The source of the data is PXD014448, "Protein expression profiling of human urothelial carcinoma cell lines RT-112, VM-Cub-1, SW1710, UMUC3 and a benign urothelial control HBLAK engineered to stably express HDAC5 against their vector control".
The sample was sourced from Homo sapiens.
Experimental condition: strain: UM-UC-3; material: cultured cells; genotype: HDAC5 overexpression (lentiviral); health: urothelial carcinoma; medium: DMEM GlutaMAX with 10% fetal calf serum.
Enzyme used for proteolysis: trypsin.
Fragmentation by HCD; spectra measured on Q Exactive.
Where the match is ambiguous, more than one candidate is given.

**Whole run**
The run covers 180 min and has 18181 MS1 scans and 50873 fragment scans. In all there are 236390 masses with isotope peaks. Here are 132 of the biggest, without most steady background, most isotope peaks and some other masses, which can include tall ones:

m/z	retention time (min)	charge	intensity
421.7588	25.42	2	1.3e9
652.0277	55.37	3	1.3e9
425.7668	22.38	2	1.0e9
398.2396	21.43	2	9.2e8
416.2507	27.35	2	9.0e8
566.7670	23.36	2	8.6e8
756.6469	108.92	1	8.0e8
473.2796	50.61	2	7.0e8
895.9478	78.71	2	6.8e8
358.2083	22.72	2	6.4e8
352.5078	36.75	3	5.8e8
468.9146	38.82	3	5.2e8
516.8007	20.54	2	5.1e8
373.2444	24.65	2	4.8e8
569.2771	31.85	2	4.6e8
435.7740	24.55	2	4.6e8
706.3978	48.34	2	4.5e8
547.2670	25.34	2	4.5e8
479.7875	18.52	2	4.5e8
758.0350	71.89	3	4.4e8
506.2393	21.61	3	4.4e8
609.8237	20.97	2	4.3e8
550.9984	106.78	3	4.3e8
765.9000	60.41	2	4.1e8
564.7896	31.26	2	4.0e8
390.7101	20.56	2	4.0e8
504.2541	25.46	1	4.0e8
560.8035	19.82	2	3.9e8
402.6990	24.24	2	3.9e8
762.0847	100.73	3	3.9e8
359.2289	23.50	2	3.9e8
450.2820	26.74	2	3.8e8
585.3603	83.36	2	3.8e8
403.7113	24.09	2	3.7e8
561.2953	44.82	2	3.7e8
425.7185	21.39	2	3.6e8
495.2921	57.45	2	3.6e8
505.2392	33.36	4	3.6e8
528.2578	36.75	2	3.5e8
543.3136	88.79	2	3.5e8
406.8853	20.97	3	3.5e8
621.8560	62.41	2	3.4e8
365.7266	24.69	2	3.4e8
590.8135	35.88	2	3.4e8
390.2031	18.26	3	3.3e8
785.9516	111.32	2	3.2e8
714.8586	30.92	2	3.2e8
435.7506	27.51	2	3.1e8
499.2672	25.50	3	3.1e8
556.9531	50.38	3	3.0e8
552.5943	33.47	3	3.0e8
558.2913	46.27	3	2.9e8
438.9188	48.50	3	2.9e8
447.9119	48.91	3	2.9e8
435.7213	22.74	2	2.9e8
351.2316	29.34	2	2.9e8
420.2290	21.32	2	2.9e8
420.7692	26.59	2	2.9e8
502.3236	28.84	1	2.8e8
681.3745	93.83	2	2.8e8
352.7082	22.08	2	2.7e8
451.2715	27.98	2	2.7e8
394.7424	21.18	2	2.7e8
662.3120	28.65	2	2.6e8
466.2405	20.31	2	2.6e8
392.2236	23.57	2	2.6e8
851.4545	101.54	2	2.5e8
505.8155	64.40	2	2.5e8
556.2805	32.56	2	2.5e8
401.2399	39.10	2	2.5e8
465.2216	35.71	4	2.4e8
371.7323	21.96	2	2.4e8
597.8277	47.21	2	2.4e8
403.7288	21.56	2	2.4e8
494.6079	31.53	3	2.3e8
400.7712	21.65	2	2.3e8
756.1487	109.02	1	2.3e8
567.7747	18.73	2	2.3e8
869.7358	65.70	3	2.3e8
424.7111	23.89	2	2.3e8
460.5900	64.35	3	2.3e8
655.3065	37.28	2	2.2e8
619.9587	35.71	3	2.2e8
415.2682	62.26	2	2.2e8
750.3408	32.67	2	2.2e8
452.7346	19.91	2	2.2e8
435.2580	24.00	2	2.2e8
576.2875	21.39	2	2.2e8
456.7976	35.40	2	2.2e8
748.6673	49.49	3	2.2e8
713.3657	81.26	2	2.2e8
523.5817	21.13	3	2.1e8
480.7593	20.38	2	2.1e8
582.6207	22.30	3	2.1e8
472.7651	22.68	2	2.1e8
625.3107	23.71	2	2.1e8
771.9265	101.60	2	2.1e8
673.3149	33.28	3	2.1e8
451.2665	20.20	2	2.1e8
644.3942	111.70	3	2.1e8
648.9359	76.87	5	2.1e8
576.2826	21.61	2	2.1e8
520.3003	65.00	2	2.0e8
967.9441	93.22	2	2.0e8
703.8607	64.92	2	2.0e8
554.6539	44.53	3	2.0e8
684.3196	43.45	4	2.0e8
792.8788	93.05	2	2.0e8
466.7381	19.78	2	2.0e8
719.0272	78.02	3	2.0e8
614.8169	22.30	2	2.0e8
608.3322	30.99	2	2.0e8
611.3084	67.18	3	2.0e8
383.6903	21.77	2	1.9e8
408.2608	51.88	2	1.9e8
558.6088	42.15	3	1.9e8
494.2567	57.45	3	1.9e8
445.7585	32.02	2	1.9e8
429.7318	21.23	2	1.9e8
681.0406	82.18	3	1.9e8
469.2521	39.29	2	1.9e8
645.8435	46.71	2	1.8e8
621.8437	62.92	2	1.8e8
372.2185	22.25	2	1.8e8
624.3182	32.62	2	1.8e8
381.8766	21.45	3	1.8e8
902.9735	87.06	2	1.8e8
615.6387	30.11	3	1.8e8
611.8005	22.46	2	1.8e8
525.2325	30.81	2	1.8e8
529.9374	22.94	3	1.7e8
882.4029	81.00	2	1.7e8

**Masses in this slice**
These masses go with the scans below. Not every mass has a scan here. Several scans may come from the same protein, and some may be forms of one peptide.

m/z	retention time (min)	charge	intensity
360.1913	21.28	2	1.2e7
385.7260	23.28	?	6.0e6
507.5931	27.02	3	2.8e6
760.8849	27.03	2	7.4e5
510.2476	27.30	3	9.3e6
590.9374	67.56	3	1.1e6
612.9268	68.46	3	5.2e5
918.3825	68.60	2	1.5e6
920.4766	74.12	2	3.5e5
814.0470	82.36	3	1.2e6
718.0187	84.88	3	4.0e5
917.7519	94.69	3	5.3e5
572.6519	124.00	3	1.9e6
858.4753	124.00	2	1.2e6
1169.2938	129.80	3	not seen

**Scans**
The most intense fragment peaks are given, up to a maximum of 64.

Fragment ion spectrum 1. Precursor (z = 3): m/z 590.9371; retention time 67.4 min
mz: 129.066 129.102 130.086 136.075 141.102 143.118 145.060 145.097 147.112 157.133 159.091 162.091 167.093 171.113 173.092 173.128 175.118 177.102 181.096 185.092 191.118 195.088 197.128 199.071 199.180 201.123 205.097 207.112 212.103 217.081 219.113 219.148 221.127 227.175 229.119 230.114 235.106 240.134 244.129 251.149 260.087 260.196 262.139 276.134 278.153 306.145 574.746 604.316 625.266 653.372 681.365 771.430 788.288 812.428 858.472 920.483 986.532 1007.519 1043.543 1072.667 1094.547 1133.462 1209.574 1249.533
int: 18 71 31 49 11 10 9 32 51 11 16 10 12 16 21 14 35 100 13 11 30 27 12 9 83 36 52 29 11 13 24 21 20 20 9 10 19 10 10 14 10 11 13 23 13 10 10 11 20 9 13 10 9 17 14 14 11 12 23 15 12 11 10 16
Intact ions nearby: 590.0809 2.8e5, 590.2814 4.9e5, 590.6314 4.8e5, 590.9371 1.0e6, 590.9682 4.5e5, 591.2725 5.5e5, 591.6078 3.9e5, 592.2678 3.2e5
Proposed sequence: GFAFVTFDDH[Carbamidomethyl]DTVDK [long shot, 30%] / anything else [likely, 70%]
Source protein: Heterogeneous nuclear ribonucleoprotein A3 (HNRNPA3, P51991), if the peptide is right
What each peak is: y1 at 147.11, y2 at 262.14, y9^2+ at 574.75, y10 at 1249.53, y10^2+ at 625.27, b2 at 205.10, b3 at 276.13, y1-H2O at 129.10, y1-NH3 at 130.09, y2-H2O at 244.13, a2 at 177.10

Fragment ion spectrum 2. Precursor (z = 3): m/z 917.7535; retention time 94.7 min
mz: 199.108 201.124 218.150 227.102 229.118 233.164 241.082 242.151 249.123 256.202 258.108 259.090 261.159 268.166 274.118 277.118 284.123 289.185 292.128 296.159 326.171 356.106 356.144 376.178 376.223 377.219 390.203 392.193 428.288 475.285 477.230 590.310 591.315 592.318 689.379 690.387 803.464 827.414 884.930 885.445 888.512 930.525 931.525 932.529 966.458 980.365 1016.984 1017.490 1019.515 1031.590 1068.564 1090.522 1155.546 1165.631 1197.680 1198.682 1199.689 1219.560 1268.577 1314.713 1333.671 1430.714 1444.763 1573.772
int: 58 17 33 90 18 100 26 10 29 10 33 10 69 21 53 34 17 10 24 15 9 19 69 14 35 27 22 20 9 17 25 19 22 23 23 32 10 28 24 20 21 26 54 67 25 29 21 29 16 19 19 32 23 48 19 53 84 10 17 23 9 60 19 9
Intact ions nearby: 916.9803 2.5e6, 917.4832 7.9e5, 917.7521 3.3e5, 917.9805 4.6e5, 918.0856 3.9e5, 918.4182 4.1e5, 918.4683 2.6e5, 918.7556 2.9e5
Proposed sequence: TDPEEFTYDYVDADRVSC[Carbamidomethyl]IVSAAK [very likely, 90%]
Source protein: Actin filament-associated protein 1-like 2 (AFAP1L2, Q8N4X5)
What each peak is: y2 at 218.15, y3 at 289.19, y4 at 376.22, y5 at 475.29, y15^2+ at 827.41, y16^2+ at 884.93, y17^2+ at 966.46, y18^2+ at 1016.98, y19^2+ at 1090.52, y21^2+ at 1219.56, y2-NH3 at 201.12, y18^2+ isotope at 1017.49

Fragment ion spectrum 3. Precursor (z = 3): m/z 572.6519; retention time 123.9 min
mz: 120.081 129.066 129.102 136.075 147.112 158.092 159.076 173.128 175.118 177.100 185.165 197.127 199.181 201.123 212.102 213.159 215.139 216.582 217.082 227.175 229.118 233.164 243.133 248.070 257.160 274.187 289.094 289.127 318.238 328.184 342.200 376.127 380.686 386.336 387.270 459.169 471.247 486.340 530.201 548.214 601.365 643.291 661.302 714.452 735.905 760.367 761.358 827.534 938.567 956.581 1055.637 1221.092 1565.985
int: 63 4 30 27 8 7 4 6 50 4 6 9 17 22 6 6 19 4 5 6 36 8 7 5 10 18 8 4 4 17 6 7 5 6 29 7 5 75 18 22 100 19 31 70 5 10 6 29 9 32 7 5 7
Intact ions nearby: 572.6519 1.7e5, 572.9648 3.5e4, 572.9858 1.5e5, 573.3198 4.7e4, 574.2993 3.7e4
Proposed sequence: SC[Carbamidomethyl]QTALVEILDVIVR [near certain, 99%]
Source protein: Isoleucine--tRNA ligase, mitochondrial (IARS2, Q9NSE4)
What each peak is: y1 at 175.12, y2 at 274.19, y3 at 387.27, y4 at 486.34, y5 at 601.37, y6 at 714.45, y7 at 827.53, y8 at 956.58, y9 at 1055.64, b2 at 248.07, b3 at 376.13, b5 at 548.21, b6 at 661.30, b7 at 760.37, y1-NH3 at 158.09, y2-NH3 at 257.16, y8-H2O at 938.57, b4-H2O at 459.17, b5-H2O at 530.20, b6-H2O at 643.29, int. LV-CO at 185.17, int. IL-CO at 199.18, int. VE-CO at 201.12, int. LV at 213.16, int. EI-CO at 215.14, int. IL at 227.18, int. VE at 229.12, int. EI at 243.13, int. C[Carbamidomethyl]Q at 289.09, int. LDV at 328.18, int. LVE at 342.20, int. EILD at 471.25

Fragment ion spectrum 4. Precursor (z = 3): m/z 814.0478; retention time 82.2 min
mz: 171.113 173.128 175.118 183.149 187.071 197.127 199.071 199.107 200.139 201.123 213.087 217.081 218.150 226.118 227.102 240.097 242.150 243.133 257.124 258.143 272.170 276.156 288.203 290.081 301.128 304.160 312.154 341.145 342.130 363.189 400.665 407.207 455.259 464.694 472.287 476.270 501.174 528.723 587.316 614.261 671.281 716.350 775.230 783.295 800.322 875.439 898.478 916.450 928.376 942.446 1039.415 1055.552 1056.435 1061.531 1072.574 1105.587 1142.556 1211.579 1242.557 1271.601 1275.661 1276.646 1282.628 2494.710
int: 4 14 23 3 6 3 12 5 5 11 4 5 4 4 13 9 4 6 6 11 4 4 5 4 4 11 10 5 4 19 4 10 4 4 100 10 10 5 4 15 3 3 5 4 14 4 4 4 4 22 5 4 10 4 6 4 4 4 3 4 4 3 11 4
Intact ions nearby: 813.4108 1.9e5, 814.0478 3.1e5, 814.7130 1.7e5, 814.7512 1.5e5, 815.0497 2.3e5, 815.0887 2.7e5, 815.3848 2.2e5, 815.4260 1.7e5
Proposed sequence: C[Carbamidomethyl]PENLGEQQLESLEPEDPSLR [near certain, 99%]
Source protein: Actin filament-associated protein 1-like 2 (AFAP1L2, Q8N4X5)
What each peak is: y1 at 175.12, y2 at 288.20, y4 at 472.29, y5 at 587.32, y6 at 716.35, y7^2+ at 407.21, y8 at 942.45, y9 at 1055.55, y10 at 1142.56, y11 at 1271.60, b4 at 501.17, b5 at 614.26, b6 at 671.28, b7 at 800.32, b8 at 928.38, b9 at 1056.44, y4-NH3 at 455.26, b7-NH3 at 783.30, b9-NH3 at 1039.42, int. LG at 171.11, int. SL-CO at 173.13, int. GE at 187.07, int. ES-H2O at 199.07, int. PE-CO at 199.11, int. SL at 201.12, int. DP at 213.09, int. ES at 217.08, int. PE at 227.10, int. QL at 242.15, int. LE at 243.13, int. QQ at 257.12, int. PEN at 341.15, int. PED at 342.13

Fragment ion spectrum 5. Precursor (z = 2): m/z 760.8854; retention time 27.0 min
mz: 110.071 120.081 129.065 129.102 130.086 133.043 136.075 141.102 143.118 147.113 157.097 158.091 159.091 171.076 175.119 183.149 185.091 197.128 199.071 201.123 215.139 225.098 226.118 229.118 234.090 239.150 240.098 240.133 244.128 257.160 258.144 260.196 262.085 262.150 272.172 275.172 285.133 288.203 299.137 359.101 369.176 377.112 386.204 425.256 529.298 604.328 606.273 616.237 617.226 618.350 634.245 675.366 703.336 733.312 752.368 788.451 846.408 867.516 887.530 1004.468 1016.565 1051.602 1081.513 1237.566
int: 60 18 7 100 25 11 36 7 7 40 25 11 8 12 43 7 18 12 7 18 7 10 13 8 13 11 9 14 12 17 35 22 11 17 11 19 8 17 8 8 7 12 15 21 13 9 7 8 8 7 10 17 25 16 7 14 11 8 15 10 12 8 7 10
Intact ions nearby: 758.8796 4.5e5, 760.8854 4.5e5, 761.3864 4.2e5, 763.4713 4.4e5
Proposed sequence: C[Carbamidomethyl]TDKEVLASLEQK [near certain, 99%]
Source protein: Actin filament-associated protein 1-like 2 (AFAP1L2, Q8N4X5)
What each peak is: y1 at 147.11, y2 at 275.17, y5 at 604.33, y6 at 675.37, y7 at 788.45, y8 at 887.53, y9 at 1016.57, b2 at 262.09, b3 at 377.11, b5 at 634.25, b6 at 733.31, b7 at 846.41, b9 at 1004.47, y1-H2O at 129.10, y1-NH3 at 130.09, y2-H2O at 257.16, y2-NH3 at 258.14, y3-H2O at 386.20, b3-H2O at 359.10, b5-H2O at 616.24, b5-NH3 at 617.23, a1 at 133.04, a2 at 234.09, precursor-NH3^2+ at 752.37

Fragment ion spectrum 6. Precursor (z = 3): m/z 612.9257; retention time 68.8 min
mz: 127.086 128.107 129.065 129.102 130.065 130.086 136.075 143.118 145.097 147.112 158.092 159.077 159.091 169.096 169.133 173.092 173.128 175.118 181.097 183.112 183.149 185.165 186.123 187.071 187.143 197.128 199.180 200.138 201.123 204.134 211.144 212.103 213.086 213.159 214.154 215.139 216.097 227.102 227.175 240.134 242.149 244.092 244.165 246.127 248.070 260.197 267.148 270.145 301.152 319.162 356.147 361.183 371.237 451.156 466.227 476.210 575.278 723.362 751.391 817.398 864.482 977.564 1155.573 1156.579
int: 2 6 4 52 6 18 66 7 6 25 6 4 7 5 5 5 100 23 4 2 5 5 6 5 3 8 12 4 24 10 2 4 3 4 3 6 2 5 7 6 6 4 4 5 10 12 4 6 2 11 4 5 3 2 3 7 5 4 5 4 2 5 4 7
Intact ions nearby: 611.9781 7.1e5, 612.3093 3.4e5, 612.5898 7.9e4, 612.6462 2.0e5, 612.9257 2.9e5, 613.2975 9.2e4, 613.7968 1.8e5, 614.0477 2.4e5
Proposed sequence: TDPEEFTYDYVDADR with an M+1 precursor [toss-up, 55%] / anything else [toss-up, 45%]
Source protein: Actin filament-associated protein 1-like 2 (AFAP1L2, Q8N4X5), if the peptide is right
What each peak is: y1 at 175.12, y3 at 361.18, y3^2+ at 181.10, y4 at 476.21, y5 at 575.28, y1-NH3 at 158.09, Imm-Y at 136.08

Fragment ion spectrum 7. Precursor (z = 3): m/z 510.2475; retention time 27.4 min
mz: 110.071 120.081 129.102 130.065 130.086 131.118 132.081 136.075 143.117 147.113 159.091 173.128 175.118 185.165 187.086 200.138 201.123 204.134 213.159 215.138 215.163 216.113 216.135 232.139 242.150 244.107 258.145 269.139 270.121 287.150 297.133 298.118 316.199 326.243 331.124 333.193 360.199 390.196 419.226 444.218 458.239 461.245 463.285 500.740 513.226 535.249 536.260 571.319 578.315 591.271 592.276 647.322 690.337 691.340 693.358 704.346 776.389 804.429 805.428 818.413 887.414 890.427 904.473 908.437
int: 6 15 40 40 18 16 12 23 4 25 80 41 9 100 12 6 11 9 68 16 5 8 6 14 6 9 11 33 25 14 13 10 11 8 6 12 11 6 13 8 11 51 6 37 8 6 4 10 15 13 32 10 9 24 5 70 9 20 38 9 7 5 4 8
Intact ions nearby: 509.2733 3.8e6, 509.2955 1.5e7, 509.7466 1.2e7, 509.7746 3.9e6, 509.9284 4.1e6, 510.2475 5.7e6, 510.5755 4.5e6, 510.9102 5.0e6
Proposed sequence: KQSGGKTQQYDC[Carbamidomethyl]K with an M+1 precursor [long shot, 35%] / anything else [likely, 65%]
Source protein: Breakpoint cluster region protein (BCR, P11274), if the peptide is right
What each peak is: y1 at 147.11, b5 at 458.24, y1-H2O at 129.10, y1-NH3 at 130.09, b2-H2O^2+ at 120.08, a3 at 316.20, Imm-Y at 136.08

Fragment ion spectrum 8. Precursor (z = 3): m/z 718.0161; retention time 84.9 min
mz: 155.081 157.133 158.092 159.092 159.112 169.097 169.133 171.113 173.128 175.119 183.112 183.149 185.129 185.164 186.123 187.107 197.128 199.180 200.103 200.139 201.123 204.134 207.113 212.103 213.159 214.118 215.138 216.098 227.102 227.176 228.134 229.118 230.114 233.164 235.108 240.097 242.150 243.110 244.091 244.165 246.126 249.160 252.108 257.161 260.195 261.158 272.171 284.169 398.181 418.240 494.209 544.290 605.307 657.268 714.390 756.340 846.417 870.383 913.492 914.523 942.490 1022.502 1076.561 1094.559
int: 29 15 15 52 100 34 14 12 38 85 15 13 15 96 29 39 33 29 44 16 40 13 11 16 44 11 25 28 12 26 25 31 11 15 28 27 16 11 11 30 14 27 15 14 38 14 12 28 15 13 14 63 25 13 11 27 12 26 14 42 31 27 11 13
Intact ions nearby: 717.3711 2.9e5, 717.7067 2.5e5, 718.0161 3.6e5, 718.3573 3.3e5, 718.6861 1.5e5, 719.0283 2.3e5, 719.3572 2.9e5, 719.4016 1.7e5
Proposed sequence: NHNQYVNPSGVATFFESIK [very likely, 90%]
Source protein: Protocadherin Fat 4 (FAT4, Q6V0I7)
What each peak is: y2 at 260.20, y8 at 942.49, b2 at 252.11, b4 at 494.21, b5 at 657.27, b6 at 756.34, b7 at 870.38

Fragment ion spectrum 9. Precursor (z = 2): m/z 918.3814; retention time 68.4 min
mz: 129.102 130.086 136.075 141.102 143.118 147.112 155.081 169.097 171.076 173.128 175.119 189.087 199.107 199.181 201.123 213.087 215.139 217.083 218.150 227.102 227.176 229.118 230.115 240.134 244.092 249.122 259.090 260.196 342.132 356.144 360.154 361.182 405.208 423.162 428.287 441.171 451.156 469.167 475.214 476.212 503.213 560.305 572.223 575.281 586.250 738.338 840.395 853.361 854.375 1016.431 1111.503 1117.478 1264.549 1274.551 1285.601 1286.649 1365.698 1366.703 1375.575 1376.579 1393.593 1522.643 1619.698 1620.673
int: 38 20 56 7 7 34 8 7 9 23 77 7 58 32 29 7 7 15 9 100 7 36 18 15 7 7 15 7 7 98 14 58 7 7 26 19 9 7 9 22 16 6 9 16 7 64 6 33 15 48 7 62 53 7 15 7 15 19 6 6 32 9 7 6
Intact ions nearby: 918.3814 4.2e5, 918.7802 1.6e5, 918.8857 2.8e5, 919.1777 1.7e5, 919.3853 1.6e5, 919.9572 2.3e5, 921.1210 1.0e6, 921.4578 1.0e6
Proposed sequence: TDPEEFTYDYVDADR [near certain, 99%]
Source protein: Actin filament-associated protein 1-like 2 (AFAP1L2, Q8N4X5)
What each peak is: y1 at 175.12, y3 at 361.18, y4 at 476.21, y5 at 575.28, y6 at 738.34, y7 at 853.36, y8 at 1016.43, y9 at 1117.48, y10 at 1264.55, y11 at 1393.59, y12 at 1522.64, y13 at 1619.70, b2 at 217.08, b5 at 572.22, y11-H2O at 1375.58, y11-NH3 at 1376.58, a2 at 189.09, int. PE-CO at 199.11, int. DP at 213.09, int. PE at 227.10, int. FT at 249.12, int. EE at 259.09, int. DPE at 342.13, int. PEE at 356.14, int. PEEF at 503.21, Imm-Y at 136.08

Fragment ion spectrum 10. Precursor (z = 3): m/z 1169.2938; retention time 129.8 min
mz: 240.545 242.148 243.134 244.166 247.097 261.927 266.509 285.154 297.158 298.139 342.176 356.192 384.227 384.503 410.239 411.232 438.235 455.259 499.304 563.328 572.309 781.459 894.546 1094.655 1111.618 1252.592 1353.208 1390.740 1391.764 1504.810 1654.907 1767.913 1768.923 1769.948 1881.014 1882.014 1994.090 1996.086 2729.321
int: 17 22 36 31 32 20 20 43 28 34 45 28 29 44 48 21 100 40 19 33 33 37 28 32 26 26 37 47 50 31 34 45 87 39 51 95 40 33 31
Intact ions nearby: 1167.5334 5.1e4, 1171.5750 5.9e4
Proposed sequence: AVGNIVTGDDIQTQVILN[Deamidated]C[Carbamidomethyl]SALQSLLHLLSSPK [toss-up, 55%] / AVGNIVTGDDIQTQVILNC[Carbamidomethyl]SALQ[Deamidated]SLLHLLSSPK [long shot, 30%] / anything else [long shot, 15%]
The peaks do not settle the modification site.
Source protein: Importin subunit alpha-5 (KPNA1, P52294)
What each peak is for the first candidate: y2 at 244.17, y7 at 781.46, y8 at 894.55, y10 at 1094.66, y16 at 1768.92, y17 at 1882.01, y20^2+ at 1111.62, b4 at 342.18, b5 at 455.26, b5-NH3 at 438.24, int. GNI at 285.15, int. VGNI at 384.23

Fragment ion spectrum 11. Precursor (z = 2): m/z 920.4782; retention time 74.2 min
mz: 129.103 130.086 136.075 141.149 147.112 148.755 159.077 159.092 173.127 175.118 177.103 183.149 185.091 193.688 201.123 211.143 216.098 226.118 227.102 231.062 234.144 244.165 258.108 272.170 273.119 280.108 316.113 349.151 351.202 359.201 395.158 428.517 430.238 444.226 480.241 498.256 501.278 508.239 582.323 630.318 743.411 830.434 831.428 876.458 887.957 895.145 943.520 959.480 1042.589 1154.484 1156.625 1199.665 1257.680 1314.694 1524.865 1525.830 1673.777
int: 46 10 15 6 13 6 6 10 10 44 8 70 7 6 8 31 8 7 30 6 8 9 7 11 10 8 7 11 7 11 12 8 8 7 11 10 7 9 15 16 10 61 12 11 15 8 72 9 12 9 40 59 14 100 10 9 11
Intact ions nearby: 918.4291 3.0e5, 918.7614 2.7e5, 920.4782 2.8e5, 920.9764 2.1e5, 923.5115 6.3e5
Proposed sequence: EGEPIGTNVISIEAASPR [near certain, 99%]
Source protein: Protocadherin Fat 4 (FAT4, Q6V0I7)
What each peak is: y1 at 175.12, y2 at 272.17, y3 at 359.20, y4 at 430.24, y5 at 501.28, y6 at 630.32, y7 at 743.41, y8 at 830.43, y9 at 943.52, y10 at 1042.59, y11 at 1156.63, y12 at 1257.68, y13 at 1314.69, b3 at 316.11, b4-H2O at 395.16, b5-H2O at 508.24, a2 at 159.08, int. IS-CO at 173.13, int. PI-CO at 183.15, int. SP at 185.09, int. IS at 201.12, int. PI at 211.14, int. TN at 216.10, int. EP at 227.10, int. GTN at 273.12, int. PIGTNV at 582.32

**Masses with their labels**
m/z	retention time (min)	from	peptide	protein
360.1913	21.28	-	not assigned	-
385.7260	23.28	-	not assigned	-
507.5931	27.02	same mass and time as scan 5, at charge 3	C[Carbamidomethyl]TDKEVLASLEQK	AFAP1L2
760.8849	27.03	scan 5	C[Carbamidomethyl]TDKEVLASLEQK	AFAP1L2
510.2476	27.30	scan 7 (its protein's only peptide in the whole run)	KQSGGKTQQYDC[Carbamidomethyl]K with an M+1 precursor (only a guess)	BCR, if the peptide is right (rests on one peptide)
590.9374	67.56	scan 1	GFAFVTFDDH[Carbamidomethyl]DTVDK (only a guess)	HNRNPA3, if the peptide is right
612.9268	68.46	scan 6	TDPEEFTYDYVDADR with an M+1 precursor (uncertain)	AFAP1L2, if the peptide is right
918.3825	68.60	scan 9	TDPEEFTYDYVDADR	AFAP1L2
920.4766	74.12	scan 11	EGEPIGTNVISIEAASPR	FAT4
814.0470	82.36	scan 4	C[Carbamidomethyl]PENLGEQQLESLEPEDPSLR	AFAP1L2
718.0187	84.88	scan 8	NHNQYVNPSGVATFFESIK	FAT4
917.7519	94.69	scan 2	TDPEEFTYDYVDADRVSC[Carbamidomethyl]IVSAAK	AFAP1L2
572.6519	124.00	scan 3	SC[Carbamidomethyl]QTALVEILDVIVR	IARS2
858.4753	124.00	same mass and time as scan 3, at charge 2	SC[Carbamidomethyl]QTALVEILDVIVR	IARS2
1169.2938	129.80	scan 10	AVGNIVTGDDIQTQVILN[Deamidated]C[Carbamidomethyl]SALQSLLHLLSSPK (site uncertain)	KPNA1

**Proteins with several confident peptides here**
- Scans 2, 4, 5 and 9: 4 peptides of Actin filament-associated protein 1-like 2 (AFAP1L2, Q8N4X5). These scans cover residues 450-473, 589-609 and 703-715 of its 818 residues. Scan 6 may belong here too.
- Scans 8 and 11: 2 peptides of Protocadherin Fat 4 (FAT4, Q6V0I7). These scans cover residues 1640-1657 and 3769-3787 of its 4981 residues.